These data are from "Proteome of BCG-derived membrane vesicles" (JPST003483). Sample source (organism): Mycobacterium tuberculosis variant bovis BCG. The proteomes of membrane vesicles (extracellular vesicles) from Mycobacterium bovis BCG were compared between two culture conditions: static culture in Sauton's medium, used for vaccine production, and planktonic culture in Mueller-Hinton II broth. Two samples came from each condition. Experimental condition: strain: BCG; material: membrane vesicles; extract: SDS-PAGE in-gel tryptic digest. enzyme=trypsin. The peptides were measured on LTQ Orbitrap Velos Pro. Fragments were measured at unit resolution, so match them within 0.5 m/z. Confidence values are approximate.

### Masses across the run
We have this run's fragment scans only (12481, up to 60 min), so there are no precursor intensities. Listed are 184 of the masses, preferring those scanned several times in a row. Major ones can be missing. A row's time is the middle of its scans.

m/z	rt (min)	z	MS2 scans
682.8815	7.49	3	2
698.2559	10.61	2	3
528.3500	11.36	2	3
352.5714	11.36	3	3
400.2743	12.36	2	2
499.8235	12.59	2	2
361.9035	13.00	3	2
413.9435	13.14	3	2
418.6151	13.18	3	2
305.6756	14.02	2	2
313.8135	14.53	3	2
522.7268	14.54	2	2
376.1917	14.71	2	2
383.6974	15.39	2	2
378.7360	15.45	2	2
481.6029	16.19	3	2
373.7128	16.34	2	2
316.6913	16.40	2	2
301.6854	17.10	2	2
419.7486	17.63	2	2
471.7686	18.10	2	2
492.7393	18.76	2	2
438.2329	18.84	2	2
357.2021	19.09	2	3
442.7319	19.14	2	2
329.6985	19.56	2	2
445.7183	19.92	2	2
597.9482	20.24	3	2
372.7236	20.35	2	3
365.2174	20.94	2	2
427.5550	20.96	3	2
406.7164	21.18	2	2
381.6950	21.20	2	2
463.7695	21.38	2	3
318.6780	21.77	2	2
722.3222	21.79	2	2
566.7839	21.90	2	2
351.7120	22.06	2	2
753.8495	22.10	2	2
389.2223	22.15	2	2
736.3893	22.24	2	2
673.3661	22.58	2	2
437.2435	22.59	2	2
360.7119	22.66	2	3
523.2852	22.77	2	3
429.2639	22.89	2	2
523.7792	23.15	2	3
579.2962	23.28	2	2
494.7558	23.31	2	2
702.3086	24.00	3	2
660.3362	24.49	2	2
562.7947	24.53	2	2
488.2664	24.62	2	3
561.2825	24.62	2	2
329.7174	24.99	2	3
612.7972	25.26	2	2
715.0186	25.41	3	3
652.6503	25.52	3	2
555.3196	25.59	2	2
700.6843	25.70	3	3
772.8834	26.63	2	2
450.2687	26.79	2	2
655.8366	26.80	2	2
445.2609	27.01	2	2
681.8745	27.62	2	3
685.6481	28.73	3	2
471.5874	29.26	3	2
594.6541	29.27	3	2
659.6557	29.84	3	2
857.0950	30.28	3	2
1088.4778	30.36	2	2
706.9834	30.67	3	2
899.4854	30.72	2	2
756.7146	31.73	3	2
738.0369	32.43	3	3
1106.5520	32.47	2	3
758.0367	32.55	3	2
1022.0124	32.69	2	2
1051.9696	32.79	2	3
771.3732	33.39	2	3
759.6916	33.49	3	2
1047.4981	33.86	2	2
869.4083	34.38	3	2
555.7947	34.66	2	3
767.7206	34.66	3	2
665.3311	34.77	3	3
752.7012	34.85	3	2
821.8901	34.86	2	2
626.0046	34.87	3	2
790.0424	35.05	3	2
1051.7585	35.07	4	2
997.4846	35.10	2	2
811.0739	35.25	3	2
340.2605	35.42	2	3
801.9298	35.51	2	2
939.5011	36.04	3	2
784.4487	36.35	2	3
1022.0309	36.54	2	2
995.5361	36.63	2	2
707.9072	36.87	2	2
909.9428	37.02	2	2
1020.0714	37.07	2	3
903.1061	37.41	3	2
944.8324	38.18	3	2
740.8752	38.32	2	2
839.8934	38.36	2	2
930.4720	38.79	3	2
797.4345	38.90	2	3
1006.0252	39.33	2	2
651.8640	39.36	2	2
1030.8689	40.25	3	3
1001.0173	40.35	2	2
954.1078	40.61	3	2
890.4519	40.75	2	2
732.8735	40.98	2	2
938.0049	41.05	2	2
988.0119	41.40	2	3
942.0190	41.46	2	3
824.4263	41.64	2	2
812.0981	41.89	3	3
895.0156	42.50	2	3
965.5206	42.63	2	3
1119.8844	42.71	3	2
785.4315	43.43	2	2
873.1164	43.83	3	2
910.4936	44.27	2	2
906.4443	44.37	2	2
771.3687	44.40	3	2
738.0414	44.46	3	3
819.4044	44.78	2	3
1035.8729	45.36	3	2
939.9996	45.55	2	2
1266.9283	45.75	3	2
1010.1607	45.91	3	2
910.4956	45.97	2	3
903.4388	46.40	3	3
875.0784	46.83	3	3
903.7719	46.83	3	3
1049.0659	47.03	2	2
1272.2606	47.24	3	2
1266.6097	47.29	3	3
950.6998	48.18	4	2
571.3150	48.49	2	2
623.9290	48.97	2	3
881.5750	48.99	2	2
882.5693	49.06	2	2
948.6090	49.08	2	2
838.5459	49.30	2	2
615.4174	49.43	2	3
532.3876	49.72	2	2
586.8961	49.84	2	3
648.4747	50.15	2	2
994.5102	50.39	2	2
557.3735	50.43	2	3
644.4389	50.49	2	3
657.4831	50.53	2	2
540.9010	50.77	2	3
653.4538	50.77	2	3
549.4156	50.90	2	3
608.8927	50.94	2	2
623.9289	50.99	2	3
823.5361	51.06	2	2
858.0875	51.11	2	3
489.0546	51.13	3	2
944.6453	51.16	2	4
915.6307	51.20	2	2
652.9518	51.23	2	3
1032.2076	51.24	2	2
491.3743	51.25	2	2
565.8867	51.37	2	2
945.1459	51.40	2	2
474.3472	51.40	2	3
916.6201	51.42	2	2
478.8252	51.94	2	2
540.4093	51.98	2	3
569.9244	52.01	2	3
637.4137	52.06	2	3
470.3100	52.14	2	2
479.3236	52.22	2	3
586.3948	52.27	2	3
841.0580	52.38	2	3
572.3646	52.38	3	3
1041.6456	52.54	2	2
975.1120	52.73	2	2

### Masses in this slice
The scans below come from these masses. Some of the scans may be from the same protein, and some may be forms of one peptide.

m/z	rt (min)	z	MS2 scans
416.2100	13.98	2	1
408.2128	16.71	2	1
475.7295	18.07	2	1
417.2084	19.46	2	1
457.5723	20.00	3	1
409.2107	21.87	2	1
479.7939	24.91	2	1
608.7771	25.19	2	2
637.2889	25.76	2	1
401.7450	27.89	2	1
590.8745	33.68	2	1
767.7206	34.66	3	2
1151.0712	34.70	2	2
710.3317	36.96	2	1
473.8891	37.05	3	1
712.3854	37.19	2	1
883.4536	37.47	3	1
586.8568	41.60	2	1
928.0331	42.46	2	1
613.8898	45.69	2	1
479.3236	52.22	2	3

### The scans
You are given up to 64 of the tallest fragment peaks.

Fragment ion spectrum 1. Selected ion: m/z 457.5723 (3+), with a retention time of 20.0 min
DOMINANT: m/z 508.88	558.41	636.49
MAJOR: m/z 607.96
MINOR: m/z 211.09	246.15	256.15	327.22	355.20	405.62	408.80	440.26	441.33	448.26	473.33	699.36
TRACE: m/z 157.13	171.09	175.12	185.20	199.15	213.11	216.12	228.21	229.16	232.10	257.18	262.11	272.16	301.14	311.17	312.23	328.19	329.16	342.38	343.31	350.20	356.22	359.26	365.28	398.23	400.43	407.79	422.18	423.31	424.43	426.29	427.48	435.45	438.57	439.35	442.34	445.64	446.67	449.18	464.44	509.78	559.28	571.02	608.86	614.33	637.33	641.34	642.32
Peak annotations:
175.12  y1 +R
365.28  y6²⁺
408.80  y7²⁺ +S
473.33  y8²⁺ +E
508.88  y9²⁺ +A
558.41  y10²⁺ +V
607.96  y11²⁺ +V
405.62  y11³⁺
636.49  y12²⁺ +G
256.15  b3 +VGV
355.20  b4 +V
426.29  b5 +A
699.36  b8 +ESG
350.20  b8²⁺
356.22  b4 iso1
Likeliest peptide: VGVVAESGPDERR
Reliability: 99%
Other possibilities: none in contention
Protein: NAD(P) transhydrogenase subunit alpha part 1 (pntAa, A0A045IRA9)

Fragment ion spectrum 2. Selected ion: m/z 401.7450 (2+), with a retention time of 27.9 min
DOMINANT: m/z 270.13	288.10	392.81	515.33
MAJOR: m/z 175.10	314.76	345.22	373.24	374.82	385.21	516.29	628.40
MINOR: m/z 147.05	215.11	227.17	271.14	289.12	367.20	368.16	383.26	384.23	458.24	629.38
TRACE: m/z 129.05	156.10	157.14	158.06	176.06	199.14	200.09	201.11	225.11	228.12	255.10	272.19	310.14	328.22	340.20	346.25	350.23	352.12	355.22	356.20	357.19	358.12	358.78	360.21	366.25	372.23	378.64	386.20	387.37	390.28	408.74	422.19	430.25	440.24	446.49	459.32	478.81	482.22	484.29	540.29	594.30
Peak annotations:
345.22  y3 +GIR
515.33  y5 +IG
628.40  y6 +L
314.76  y6²⁺
458.24  b5
328.22  y3-NH3
385.21  y4-NH3
383.26  b4-H2O
440.24  b5-H2O
147.05  a2
175.10  y1 or b2
270.13  b3-H2O or y2-H2O
288.10  b3 or y2
384.23  y4-H2O or b4-NH3
392.81  precursor-H2O²⁺
386.20  y4-NH3 iso1
459.32  b5 iso1
516.29  y5 iso1
629.38  y6 iso1
Likeliest peptide: SSLIGGIR
Reliability: 99%
Other possibilities: none in contention
Protein: Glycerol-3-phosphate dehydrogenase 2 (glpD2, P9WN79)

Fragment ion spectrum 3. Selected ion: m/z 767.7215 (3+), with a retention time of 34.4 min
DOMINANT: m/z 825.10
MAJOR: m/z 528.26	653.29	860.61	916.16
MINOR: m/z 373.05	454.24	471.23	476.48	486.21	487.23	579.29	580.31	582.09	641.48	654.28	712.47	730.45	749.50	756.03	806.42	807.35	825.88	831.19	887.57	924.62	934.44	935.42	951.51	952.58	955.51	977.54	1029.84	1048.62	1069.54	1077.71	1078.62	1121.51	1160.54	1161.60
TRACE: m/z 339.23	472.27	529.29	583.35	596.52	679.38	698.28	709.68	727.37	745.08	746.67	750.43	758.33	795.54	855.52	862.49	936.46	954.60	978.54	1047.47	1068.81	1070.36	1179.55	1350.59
Peak annotations:
471.23  y4
528.26  y5 +G
641.48  y6 +L
712.47  y7 +A
951.51  y10 +PAA
476.48  y10²⁺
825.10  y17²⁺
860.61  y18²⁺ +A
924.62  y19²⁺ +Q
1029.84  y21²⁺ +PI
653.29  b6
1350.59  b13
795.54  b16²⁺ +PAA
887.57  b18²⁺ +AL
916.16  b19²⁺ +G
934.44  y10-NH3
1077.71  y22-H2O²⁺
955.51  b20-H2O²⁺
472.27  y4 iso1
529.29  y5 iso1
654.28  b6 iso1
952.58  y10 iso1
Likeliest peptide: [Acetyl]-SNPIQAPDGGQGWPAAALGPAQR
Reliability: 90%
Other possibilities: none in contention
Protein: Glycerol-3-phosphate dehydrogenase 2 (glpD2, P9WN79)

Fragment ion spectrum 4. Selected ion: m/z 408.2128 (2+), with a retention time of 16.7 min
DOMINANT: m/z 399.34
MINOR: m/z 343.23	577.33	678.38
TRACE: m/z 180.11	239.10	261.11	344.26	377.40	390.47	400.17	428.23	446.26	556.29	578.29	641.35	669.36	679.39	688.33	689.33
Peak annotations:
577.33  y5
678.38  y6 +T
239.10  b2 +HT
641.35  b6
428.23  y4-H2O
399.34  precursor-H2O²⁺
578.29  y5 iso1
679.39  y6 iso1
Likeliest peptide: HTMTVAR
Reliability: 99%
Other possibilities: none in contention
Protein: Glycerol-3-phosphate dehydrogenase 2 (glpD2, P9WN79)

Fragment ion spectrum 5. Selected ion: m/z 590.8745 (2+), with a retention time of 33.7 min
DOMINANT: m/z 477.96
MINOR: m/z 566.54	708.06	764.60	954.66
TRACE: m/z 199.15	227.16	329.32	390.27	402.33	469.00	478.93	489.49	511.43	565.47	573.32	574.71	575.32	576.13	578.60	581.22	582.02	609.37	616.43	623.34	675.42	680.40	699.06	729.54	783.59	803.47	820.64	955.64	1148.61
Peak annotations:
402.33  y4
954.66  y9
477.96  y9²⁺
565.47  b5
955.64  y9 iso1
Likeliest peptide: LIPQLTIGAVR
Reliability: 90%
Other possibilities: none in contention
Protein: YggT family protein (DSJ38_08050, A0AB73YER8)

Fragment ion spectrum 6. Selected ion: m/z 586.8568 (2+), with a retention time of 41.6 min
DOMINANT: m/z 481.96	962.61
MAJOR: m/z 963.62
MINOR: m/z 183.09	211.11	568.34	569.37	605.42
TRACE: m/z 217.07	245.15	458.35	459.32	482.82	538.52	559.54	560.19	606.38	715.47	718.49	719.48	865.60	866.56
Peak annotations:
458.35  y4
605.42  y5 +F
718.49  y6 +L
865.60  y7 +F
962.61  y8 +P
481.96  y8²⁺
538.52  y9²⁺ +L
211.11  b2 +PL
568.34  b5 +PFL
715.47  b6 +F
183.09  a2
606.38  y5 iso1
719.48  y6 iso1
866.56  y7 iso1
963.62  y8 iso1
Likeliest peptide: PLPFLFPLTK
Reliability: 99%
Other possibilities: none in contention
Protein: Glycerol-3-phosphate dehydrogenase 2 (glpD2, P9WN79)

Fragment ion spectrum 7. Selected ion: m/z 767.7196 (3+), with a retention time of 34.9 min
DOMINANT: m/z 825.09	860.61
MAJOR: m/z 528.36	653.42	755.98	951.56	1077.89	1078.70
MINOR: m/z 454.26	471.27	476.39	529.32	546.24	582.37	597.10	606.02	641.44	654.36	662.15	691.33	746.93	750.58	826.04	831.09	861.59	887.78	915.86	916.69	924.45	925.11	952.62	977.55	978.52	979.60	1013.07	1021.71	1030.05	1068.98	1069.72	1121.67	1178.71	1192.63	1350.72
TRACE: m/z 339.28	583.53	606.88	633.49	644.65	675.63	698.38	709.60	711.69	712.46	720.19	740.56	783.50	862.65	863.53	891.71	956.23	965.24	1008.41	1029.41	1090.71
The same precursor as scan 3. The peaks in common include that scan's y4, y5, y6, y10, y10²⁺, y17²⁺, y18²⁺ and y19²⁺.
Peak annotations:
471.27  y4
528.36  y5 +G
641.44  y6 +L
783.50  y8 +AA
951.56  y10 +PA
476.39  y10²⁺
662.15  y13²⁺ +QGW
825.09  y17²⁺
860.61  y18²⁺ +A
924.45  y19²⁺ +Q
454.26  b4
582.37  b5 +Q
653.42  b6 +A
750.58  b7 +P
1350.72  b13
831.09  b17²⁺
887.78  b18²⁺ +L
529.32  y5 iso1
654.36  b6 iso1
952.62  y10 iso1
Likeliest peptide: [Acetyl]-SNPIQAPDGGQGWPAAALGPAQR
Reliability: 99%
Other possibilities: none in contention
Protein: Glycerol-3-phosphate dehydrogenase 2 (glpD2, P9WN79)

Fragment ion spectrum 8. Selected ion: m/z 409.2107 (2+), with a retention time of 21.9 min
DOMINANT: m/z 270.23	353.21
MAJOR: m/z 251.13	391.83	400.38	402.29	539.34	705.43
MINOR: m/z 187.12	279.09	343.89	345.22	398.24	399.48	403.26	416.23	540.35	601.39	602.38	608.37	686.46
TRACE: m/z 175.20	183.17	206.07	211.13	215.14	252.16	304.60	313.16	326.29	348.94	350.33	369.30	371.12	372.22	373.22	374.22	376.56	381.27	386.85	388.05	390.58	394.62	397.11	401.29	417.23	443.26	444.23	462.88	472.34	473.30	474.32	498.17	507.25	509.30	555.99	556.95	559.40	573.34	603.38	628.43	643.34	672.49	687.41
Peak annotations:
175.20  y1 +R
345.22  y3 +GL
402.29  y4 +G
539.34  y5 +H
686.46  y6 +F
343.89  y6²⁺
279.09  b2 +MF
416.23  b3 +H
473.30  b4 +G
643.34  b6 +GL
398.24  b3-H2O
251.13  a2
270.23  y2-H2O or y5²⁺
400.38  precursor-H2O²⁺
403.26  y4 iso1
417.23  b3 iso1
474.32  b4 iso1
540.35  y5 iso1
687.41  y6 iso1
Likeliest peptide: MFHGGLR
Reliability: 95%
Other possibilities: none in contention
Protein: Glycerol-3-phosphate dehydrogenase 2 (glpD2, P9WN79)

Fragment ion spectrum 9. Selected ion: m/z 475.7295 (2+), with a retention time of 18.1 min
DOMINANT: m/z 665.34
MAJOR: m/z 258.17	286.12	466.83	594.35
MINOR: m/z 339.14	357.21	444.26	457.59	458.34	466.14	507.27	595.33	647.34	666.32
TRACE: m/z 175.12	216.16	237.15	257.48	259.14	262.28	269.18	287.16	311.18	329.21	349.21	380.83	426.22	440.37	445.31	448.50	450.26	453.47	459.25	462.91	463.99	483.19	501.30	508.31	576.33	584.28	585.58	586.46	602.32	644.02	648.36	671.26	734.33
Peak annotations:
349.21  y3 +SSR
450.26  y4 +T
507.27  y5 +G
594.35  y6 +S
665.34  y7 +A
286.12  b2 +[Carbamidomethyl]-DL
357.21  b3 +A
444.26  b4 +S
602.32  b6 +GT
576.33  y6-H2O
647.34  y7-H2O
339.14  b3-H2O
426.22  b4-H2O
258.17  a2
466.83  precursor-H2O²⁺
445.31  b4 iso1
508.31  y5 iso1
595.33  y6 iso1
666.32  y7 iso1
Likeliest peptide: [Carbamidomethyl]-DLASGTSSR
Reliability: 50%
Other possibilities: D[Carbamidomethyl]LASGTSSR - 20%
Same sequence; the site is what is uncertain.
Protein: Glycerol-3-phosphate dehydrogenase 2 (glpD2, P9WN79), if the peptide is right

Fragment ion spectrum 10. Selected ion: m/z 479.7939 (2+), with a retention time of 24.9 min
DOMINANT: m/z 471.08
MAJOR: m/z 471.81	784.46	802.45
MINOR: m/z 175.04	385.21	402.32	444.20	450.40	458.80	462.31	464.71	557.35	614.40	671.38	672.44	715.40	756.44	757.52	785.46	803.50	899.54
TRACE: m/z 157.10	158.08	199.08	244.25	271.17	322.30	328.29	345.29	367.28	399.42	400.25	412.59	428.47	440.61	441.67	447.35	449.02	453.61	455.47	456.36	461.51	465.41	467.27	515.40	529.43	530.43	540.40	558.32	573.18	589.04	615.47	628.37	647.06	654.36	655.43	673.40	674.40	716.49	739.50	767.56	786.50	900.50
Relative to scan 2, the neutral mass is about 156.10 Da heavier. Recurring here: that scan's y5 and y6. Moved by the same mass: scan 2's b5 to 614.40 (b6 here).
Peak annotations:
175.04  y1 +R
402.32  y4 +GGI
515.40  y5 +I
628.37  y6 +L
715.40  y7 +S
802.45  y8 +S
444.20  b4
557.35  b5 +I
614.40  b6 +G
671.38  b7 +G
784.46  b8 +I
157.10  y1-H2O
158.08  y1-NH3
328.29  y3-NH3
385.21  y4-NH3
654.36  b7-NH3
756.44  a8
471.08  precursor-H2O²⁺
558.32  b5 iso1
615.47  b6 iso1
672.44  b7 iso1
716.49  y7 iso1
803.50  y8 iso1
Likeliest peptide: RSSLIGGIR
Reliability: 99%
Other possibilities: none in contention
Protein: Glycerol-3-phosphate dehydrogenase 2 (glpD2, P9WN79)

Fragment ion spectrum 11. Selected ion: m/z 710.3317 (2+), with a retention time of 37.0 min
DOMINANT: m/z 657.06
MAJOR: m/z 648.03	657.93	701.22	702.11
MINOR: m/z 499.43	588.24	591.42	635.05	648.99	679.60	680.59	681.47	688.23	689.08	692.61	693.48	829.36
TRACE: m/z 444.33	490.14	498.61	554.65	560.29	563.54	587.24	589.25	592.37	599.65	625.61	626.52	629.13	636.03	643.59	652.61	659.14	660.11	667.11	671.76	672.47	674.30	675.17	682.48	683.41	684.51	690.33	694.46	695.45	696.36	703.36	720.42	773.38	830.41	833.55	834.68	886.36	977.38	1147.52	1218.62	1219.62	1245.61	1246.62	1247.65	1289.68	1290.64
Peak annotations:
444.33  y4
591.42  y5 +F
833.55  y7 +LE
587.24  b4
829.36  b6 +LE
1245.61  b10
703.36  y6-NH3
701.22  precursor-H2O²⁺
592.37  y5 iso1
834.68  y7 iso1
Likeliest peptide: YLEQLEFGLVR with an iron(III) ion in place of three protons (+52.911 Da) (unlocalised)
Reliability: 60%
Other possibilities: none in contention
Protein: Glycerol-3-phosphate dehydrogenase 2 (glpD2, P9WN79), if the peptide is right

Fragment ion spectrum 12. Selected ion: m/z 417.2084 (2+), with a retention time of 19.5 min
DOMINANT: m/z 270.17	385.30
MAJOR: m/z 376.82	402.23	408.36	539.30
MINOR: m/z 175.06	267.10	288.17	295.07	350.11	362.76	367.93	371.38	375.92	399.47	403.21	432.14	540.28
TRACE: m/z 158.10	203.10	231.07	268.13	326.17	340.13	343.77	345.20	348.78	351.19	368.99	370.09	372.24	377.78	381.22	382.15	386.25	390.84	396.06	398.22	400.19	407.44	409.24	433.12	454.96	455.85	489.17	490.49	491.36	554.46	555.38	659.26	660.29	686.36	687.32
Compared with scan 8, the neutral mass is about 16.00 Da heavier. Shared peaks include that scan's y1, y3, y4, y5, y6 and y6²⁺. Shifted by that mass: that scan's b2 to 295.07, b3 to 432.14, b6 to 659.26.
Peak annotations:
175.06  y1 +R
288.17  y2 +L
345.20  y3 +G
402.23  y4 +G
539.30  y5 +H
686.36  y6 +F
343.77  y6²⁺
295.07  b2 +M[Oxidation]F
432.14  b3 +H
659.26  b6 +GGL
267.10  a2
270.17  y2-H2O or y5²⁺
408.36  precursor-H2O²⁺
403.21  y4 iso1
433.12  b3 iso1
540.28  y5 iso1
660.29  b6 iso1
687.32  y6 iso1
Likeliest peptide: M[Oxidation]FHGGLR
Reliability: 99%
Other possibilities: none in contention
Protein: Glycerol-3-phosphate dehydrogenase 2 (glpD2, P9WN79)

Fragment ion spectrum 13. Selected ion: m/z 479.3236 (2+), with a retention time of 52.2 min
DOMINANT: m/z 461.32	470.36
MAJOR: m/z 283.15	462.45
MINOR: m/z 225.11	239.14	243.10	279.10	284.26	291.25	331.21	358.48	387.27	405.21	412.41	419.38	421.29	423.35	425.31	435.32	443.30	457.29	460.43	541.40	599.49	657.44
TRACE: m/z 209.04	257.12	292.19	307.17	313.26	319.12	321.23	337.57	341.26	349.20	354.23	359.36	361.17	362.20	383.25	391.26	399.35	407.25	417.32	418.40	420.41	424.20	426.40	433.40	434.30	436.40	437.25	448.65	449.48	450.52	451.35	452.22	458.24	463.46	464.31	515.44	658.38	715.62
Peak annotations: none made
Likeliest peptide: not identified

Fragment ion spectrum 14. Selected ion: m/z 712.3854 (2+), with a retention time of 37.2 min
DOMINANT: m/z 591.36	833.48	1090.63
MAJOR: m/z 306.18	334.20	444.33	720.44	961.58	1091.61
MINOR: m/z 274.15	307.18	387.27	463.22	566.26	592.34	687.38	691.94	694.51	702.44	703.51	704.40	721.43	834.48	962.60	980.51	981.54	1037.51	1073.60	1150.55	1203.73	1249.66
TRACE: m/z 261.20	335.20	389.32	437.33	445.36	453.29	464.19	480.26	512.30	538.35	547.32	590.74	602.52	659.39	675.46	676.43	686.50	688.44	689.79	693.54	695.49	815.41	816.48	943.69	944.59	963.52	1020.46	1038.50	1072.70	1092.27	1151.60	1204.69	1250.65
Peak annotations:
274.15  y2 +VR
387.27  y3 +L
444.33  y4 +G
591.36  y5 +F
720.44  y6 +E
833.48  y7 +L
961.58  y8 +Q
1090.63  y9 +E
1203.73  y10 +L
602.52  y10²⁺
334.20  b2 +[Carbamidomethyl]-YL
463.22  b3 +E
980.51  b7
1037.51  b8 +G
1150.55  b9 +L
1249.66  b10 +V
702.44  y6-H2O
943.69  y8-H2O
1072.70  y9-H2O
1073.60  y9-NH3
686.50  b5-H2O
687.38  b5-NH3
1020.46  b8-NH3
306.18  a2
676.43  a5
464.19  b3 iso1
592.34  y5 iso1
688.44  b5-NH3 iso1
721.43  y6 iso1
834.48  y7 iso1
962.60  y8 iso1
981.54  b7 iso1
1038.50  b8 iso1
1091.61  y9 iso1
1151.60  b9 iso1
1204.69  y10 iso1
1250.65  b10 iso1
Likeliest peptide: [Carbamidomethyl]-YLEQLEFGLVR
Reliability: 75%
Other possibilities: none in contention
Protein: Glycerol-3-phosphate dehydrogenase 2 (glpD2, P9WN79), if the peptide is right

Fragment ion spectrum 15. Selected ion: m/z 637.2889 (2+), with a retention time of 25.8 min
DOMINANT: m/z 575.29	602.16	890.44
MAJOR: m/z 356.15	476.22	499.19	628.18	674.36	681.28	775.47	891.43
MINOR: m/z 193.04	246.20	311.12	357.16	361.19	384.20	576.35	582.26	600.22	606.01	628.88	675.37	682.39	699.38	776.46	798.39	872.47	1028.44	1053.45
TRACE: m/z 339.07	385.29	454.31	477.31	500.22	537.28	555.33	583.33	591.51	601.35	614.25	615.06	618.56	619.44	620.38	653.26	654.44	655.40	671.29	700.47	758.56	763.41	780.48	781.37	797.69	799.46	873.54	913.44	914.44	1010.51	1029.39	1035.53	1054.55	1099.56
Peak annotations:
246.20  y2 +AR
361.19  y3 +D
476.22  y4 +D
575.29  y5 +V
674.36  y6 +V
775.47  y7 +T
890.44  y8 +D
1053.45  y9 +Y
384.20  b2 +[Carbamidomethyl]-YY
499.19  b3 +D
600.22  b4 +T
699.38  b5 +V
798.39  b6 +V
913.44  b7 +D
1028.44  b8 +D
872.47  y8-H2O
1035.53  y9-H2O
582.26  b4-H2O
681.28  b5-H2O
193.04  a1
356.15  a2
671.29  a5
628.18  precursor-H2O²⁺
385.29  b2 iso1
477.31  y4 iso1
500.22  b3 iso1
576.35  y5 iso1
583.33  b4-H2O iso1
601.35  b4 iso1
675.37  y6 iso1
682.39  b5-H2O iso1
700.47  b5 iso1
776.46  y7 iso1
799.46  b6 iso1
873.54  y8-H2O iso1
891.43  y8 iso1
914.44  b7 iso1
1029.39  b8 iso1
1054.55  y9 iso1
Likeliest peptide: [Carbamidomethyl]-YYDTVVDDAR
Reliability: 75%
Other possibilities: none in contention
Protein: Glycerol-3-phosphate dehydrogenase 2 (glpD2, P9WN79), if the peptide is right

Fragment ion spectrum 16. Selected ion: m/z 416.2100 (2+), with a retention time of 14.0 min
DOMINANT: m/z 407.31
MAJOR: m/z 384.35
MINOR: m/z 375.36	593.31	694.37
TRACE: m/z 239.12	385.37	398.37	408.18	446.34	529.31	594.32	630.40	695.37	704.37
Relative to scan 4, this peptide measures about 15.99 Da heavier. Shared peaks include scan 4's b2. Shifted by that mass: that scan's y5 to 593.31, y6 to 694.37.
Peak annotations:
593.31  y5
694.37  y6 +T
239.12  b2 +HT
407.31  precursor-H2O²⁺
594.32  y5 iso1
695.37  y6 iso1
Likeliest peptide: HTM[Oxidation]TVAR
Reliability: 99%
Other possibilities: none in contention
Protein: Glycerol-3-phosphate dehydrogenase 2 (glpD2, P9WN79)

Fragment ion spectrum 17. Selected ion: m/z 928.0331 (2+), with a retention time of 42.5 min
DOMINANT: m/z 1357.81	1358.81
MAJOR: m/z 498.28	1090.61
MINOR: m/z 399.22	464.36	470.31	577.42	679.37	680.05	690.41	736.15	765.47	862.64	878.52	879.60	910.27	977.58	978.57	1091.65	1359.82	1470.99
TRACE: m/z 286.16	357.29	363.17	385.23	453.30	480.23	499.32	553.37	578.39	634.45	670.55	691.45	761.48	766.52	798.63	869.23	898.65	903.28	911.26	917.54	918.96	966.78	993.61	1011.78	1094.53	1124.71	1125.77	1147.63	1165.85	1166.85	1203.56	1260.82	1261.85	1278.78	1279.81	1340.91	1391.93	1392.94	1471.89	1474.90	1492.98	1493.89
Peak annotations:
363.17  y3 +STR
464.36  y4 +T
690.41  y6 +IL
761.48  y7 +A
862.64  y8 +T
977.58  y9 +D
1090.61  y10 +I
1357.81  y13 +PGL
679.37  y13²⁺
1470.99  y14 +L
736.15  y14²⁺
286.16  b3 +VAD
385.23  b4 +V
498.28  b5 +L
765.47  b8 +PGL
878.52  b9 +I
993.61  b10 +D
1094.53  b11 +T
1278.78  b13 +AI
1391.93  b14 +L
1492.98  b15 +T
634.45  b7-H2O
1147.63  b12-H2O
1474.90  b15-H2O
357.29  a4
470.31  a5
499.32  b5 iso1
691.45  y6 iso1
766.52  b8 iso1
879.60  b9 iso1
978.57  y9 iso1
1091.65  y10 iso1
1279.81  b13 iso1
1358.81  y13 iso1
1392.94  b14 iso1
1471.89  y14 iso1
Likeliest peptide: VADVLPGLIDTAILTSTR
Reliability: 99%
Other possibilities: none in contention
Protein: Short-chain type dehydrogenase/reductase (CAB90_02094, A0A2I7W7T0)

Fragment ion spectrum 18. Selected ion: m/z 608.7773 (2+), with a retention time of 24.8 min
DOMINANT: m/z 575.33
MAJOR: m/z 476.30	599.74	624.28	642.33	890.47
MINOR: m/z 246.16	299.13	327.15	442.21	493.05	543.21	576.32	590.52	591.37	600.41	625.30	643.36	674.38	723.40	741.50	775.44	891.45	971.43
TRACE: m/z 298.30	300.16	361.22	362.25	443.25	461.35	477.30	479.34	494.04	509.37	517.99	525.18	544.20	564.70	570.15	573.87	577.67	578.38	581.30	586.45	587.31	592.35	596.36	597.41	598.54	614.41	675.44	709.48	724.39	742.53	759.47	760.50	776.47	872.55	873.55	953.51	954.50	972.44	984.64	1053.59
Peak annotations:
246.16  y2 +AR
361.22  y3 +D
476.30  y4 +D
575.33  y5 +V
674.38  y6 +V
775.44  y7 +T
890.47  y8 +D
327.15  b2 +YY
442.21  b3 +D
543.21  b4 +T
642.33  b5 +V
741.50  b6 +V
971.43  b8 +DD
525.18  b4-H2O
624.28  b5-H2O
723.40  b6-H2O
953.51  b8-H2O
299.13  a2
614.41  a5
599.74  precursor-H2O²⁺
443.25  b3 iso1
477.30  y4 iso1
544.20  b4 iso1
576.32  y5 iso1
625.30  b5-H2O iso1
643.36  b5 iso1
675.44  y6 iso1
742.53  b6 iso1
776.47  y7 iso1
891.45  y8 iso1
954.50  b8-H2O iso1
972.44  b8 iso1
Likeliest peptide: YYDTVVDDAR
Reliability: 99%
Other possibilities: none in contention
Protein: Glycerol-3-phosphate dehydrogenase 2 (glpD2, P9WN79)

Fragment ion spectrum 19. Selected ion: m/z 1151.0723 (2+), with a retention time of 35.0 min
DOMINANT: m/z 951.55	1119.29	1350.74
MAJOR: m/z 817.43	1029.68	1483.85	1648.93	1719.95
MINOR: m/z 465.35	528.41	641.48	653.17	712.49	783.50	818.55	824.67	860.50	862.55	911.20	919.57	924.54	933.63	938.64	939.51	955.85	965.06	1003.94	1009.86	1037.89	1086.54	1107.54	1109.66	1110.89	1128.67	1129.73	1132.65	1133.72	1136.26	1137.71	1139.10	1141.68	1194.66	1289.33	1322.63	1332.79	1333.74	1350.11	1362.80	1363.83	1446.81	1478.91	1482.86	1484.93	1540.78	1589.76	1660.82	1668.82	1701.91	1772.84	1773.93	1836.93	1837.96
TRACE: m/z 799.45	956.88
The same neutral mass as scan 7, in a different charge state and at about the same time. Recurring here: scan 7's b6, b13, y5, y6, y8, y10, y18²⁺ and y19²⁺.
Peak annotations:
528.41  y5
641.48  y6 +L
712.49  y7 +A
783.50  y8 +A
951.55  y10 +PA
1137.71  y11 +W
1194.66  y12 +G
1322.63  y13 +Q
1648.93  y17
1719.95  y18 +A
860.50  y18²⁺
924.54  y19²⁺ +Q
1029.68  y21²⁺ +PI
1086.54  y22²⁺ +N
653.17  b6
1107.54  b11
1350.74  b13 +GW
1589.76  b16 +PAA
1660.82  b17 +A
1773.93  b18 +L
933.63  y10-H2O
1362.80  y14-NH3
1701.91  y18-H2O
1332.79  b13-H2O
1363.83  y14-NH3 iso1
Likeliest peptide: [Acetyl]-SNPIQAPDGGQGWPAAALGPAQR
Reliability: 99%
Other possibilities: none in contention
Protein: Glycerol-3-phosphate dehydrogenase 2 (glpD2, P9WN79)

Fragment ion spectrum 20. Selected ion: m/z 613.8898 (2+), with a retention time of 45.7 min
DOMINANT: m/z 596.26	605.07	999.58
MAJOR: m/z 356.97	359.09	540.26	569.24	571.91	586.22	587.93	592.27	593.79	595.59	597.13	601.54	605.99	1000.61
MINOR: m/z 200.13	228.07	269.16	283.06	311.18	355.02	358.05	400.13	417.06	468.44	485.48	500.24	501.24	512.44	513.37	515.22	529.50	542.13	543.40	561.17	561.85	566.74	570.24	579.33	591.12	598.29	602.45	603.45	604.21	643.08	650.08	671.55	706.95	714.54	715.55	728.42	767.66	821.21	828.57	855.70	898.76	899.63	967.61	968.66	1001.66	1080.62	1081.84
Peak annotations:
601.54  y5
714.54  y6 +L
898.76  y8 +AL
999.58  y9 +T
228.07  b2 +NI
400.13  b4 +TA
513.37  b5 +L
967.61  b9
1080.62  b10 +I
468.44  y4-H2O
311.18  b3-H2O
200.13  a2
605.07  precursor-H2O²⁺
602.45  y5 iso1
968.66  b9 iso1
1000.61  y9 iso1
Likeliest peptide: NITALLDLLIK
Reliability: 99%
Other possibilities: none in contention
Protein: NAD(P) transhydrogenase subunit alpha part 1 (pntAa, A0A045IRA9)

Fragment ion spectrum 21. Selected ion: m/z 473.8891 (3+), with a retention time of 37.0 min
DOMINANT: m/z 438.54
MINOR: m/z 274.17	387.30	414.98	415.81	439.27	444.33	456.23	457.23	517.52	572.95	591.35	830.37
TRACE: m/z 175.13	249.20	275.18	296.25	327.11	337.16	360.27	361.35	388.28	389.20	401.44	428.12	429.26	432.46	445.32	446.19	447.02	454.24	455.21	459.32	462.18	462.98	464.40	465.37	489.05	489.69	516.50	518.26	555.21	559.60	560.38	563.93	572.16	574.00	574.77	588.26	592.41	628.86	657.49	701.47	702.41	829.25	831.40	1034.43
Peak annotations:
274.17  y2 +VR
387.30  y3 +L
444.33  y4 +G
591.35  y5 +F
628.86  y10²⁺
829.25  b6
414.98  b6²⁺
249.20  a2
388.28  y3 iso1
445.32  y4 iso1
592.41  y5 iso1
Likeliest peptide: YLEQLEFGLVR plus an iron(III) ion in place of three protons (+52.911 Da), site not determined
Reliability: 90%
Other possibilities: none in contention
Protein: Glycerol-3-phosphate dehydrogenase 2 (glpD2, P9WN79)

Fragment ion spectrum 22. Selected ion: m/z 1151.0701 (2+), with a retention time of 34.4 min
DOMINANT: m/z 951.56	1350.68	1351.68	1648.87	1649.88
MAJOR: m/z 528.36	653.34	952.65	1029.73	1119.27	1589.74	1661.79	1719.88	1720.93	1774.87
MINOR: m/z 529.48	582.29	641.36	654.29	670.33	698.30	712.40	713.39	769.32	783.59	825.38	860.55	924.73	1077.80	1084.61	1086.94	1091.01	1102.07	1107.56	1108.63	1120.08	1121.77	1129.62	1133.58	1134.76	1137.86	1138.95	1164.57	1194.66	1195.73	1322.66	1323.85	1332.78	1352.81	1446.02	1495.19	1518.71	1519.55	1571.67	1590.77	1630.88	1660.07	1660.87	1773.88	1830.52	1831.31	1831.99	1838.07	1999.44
Same precursor as scan 19. Recurring here: scan 19's y8, y10, y12, y17, y18, y18²⁺, y19²⁺ and y21²⁺.
Peak annotations:
528.36  y5
641.36  y6 +L
712.40  y7 +A
783.59  y8 +A
951.56  y10 +PA
1194.66  y12 +GW
1648.87  y17
1719.88  y18 +A
860.55  y18²⁺
924.73  y19²⁺ +Q
1029.73  y21²⁺ +PI
582.29  b5
653.34  b6 +A
1107.56  b11
1164.57  b12 +G
1350.68  b13 +W
1518.71  b15 +PA
1589.74  b16 +A
1660.87  b17 +A
1773.88  b18 +L
1630.88  y17-H2O
1077.80  y22-H2O²⁺
1571.67  b16-H2O
529.48  y5 iso1
654.29  b6 iso1
952.65  y10 iso1
1108.63  b11 iso1
1351.68  b13 iso1
1519.55  b15 iso1
1590.77  b16 iso1
1649.88  y17 iso1
1774.87  b18 iso1
Likeliest peptide: [Acetyl]-SNPIQAPDGGQGWPAAALGPAQR
Reliability: 99%
Other possibilities: none in contention
Protein: Glycerol-3-phosphate dehydrogenase 2 (glpD2, P9WN79)

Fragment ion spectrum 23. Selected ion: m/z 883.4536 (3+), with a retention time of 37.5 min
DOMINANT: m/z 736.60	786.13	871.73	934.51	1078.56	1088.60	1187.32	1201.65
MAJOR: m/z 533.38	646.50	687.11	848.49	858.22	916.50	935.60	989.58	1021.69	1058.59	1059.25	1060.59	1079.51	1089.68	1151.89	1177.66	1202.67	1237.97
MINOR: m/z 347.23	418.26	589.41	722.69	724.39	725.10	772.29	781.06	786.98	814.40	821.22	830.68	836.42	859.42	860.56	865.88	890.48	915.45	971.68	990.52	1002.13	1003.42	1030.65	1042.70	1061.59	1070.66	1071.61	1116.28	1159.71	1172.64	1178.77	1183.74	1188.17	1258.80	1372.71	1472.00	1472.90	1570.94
Peak annotations:
347.23  y3 +ATR
418.26  y4 +A
533.38  y5 +D
646.50  y6 +L
934.51  y9 +GC[Carbamidomethyl]A
1021.69  y10 +S
1078.56  y11 +G
1177.66  y12 +V
589.41  y12²⁺
724.39  y16²⁺
781.06  y17²⁺ +I
830.68  y18²⁺ +V
1060.59  y22²⁺
890.48  b8
989.58  b9 +V
1088.60  b10 +V
1201.65  b11 +I
1258.80  b12 +G
687.11  b14²⁺ +GG
1472.00  b15 +V
736.60  b15²⁺
1570.94  b16 +V
786.13  b16²⁺
814.40  b17²⁺ +G
858.22  b18²⁺ +S
1002.13  b21²⁺ +GC[Carbamidomethyl]A
1058.59  b22²⁺ +L
1151.89  b24²⁺ +DA
1187.32  b25²⁺ +A
1237.97  b26²⁺ +T
860.56  y8-NH3
916.50  y9-H2O
1159.71  y12-H2O
1070.66  b10-H2O
1183.74  b11-H2O
1372.71  b14 or y15-H2O
935.60  y9 iso1
990.52  b9 iso1
1079.51  y11 iso1
1089.68  b10 iso1
1178.77  y12 iso1
1202.67  b11 iso1
1472.90  b15 iso1
Likeliest peptide: LGTEQFDVVVIGGGVVGSGC[Carbamidomethyl]ALDAATR
Reliability: 99%
Other possibilities: none in contention
Protein: Glycerol-3-phosphate dehydrogenase 2 (glpD2, P9WN79)

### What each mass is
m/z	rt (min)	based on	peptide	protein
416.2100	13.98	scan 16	HTM[Oxidation]TVAR	glpD2
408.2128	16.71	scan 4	HTMTVAR	glpD2
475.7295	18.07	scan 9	[Carbamidomethyl]-DLASGTSSR (uncertain)	glpD2, if the peptide is right
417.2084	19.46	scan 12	M[Oxidation]FHGGLR	glpD2
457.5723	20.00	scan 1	VGVVAESGPDERR	pntAa
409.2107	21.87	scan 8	MFHGGLR	glpD2
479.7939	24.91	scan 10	RSSLIGGIR	glpD2
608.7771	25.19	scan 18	YYDTVVDDAR	glpD2
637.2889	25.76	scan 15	[Carbamidomethyl]-YYDTVVDDAR (uncertain)	glpD2, if the peptide is right
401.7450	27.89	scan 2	SSLIGGIR	glpD2
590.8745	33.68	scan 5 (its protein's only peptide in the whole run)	LIPQLTIGAVR	YggT family protein (A0AB73YER8) (rests on one peptide)
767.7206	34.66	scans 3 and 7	[Acetyl]-SNPIQAPDGGQGWPAAALGPAQR	glpD2
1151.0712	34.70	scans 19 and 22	[Acetyl]-SNPIQAPDGGQGWPAAALGPAQR	glpD2
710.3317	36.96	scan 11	YLEQLEFGLVR, carrying an iron(III) ion in place of three protons (+52.911 Da) at an undetermined site (uncertain)	glpD2, if the peptide is right
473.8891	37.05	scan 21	YLEQLEFGLVR, carrying an iron(III) ion in place of three protons (+52.911 Da) at an undetermined site	glpD2
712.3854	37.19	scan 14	[Carbamidomethyl]-YLEQLEFGLVR (uncertain)	glpD2, if the peptide is right
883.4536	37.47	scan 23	LGTEQFDVVVIGGGVVGSGC[Carbamidomethyl]ALDAATR	glpD2
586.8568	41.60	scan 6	PLPFLFPLTK	glpD2
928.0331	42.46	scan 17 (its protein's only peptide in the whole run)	VADVLPGLIDTAILTSTR	Short-chain type dehydrogenase/reductase (A0A2I7W7T0) (rests on one peptide)
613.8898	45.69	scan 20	NITALLDLLIK	pntAa
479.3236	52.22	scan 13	unlabelled	-

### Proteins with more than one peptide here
- Scans 1 and 20: 2 peptides of NAD(P) transhydrogenase subunit alpha part 1 (pntAa, A0A045IRA9). These scans cover residues 11-23 and 332-342 of its 366 residues.
- Scans 2, 3, 4, 6, 7, 8, 10, 12, 16, 18, 19, 21, 22 and 23: 9 peptides of Glycerol-3-phosphate dehydrogenase 2 (glpD2, P9WN79). These scans cover residues 2-24, 31-57, 80-97, 117-126 and 170-195 of its 585 residues. Scans 9, 11, 14 and 15 may belong here too.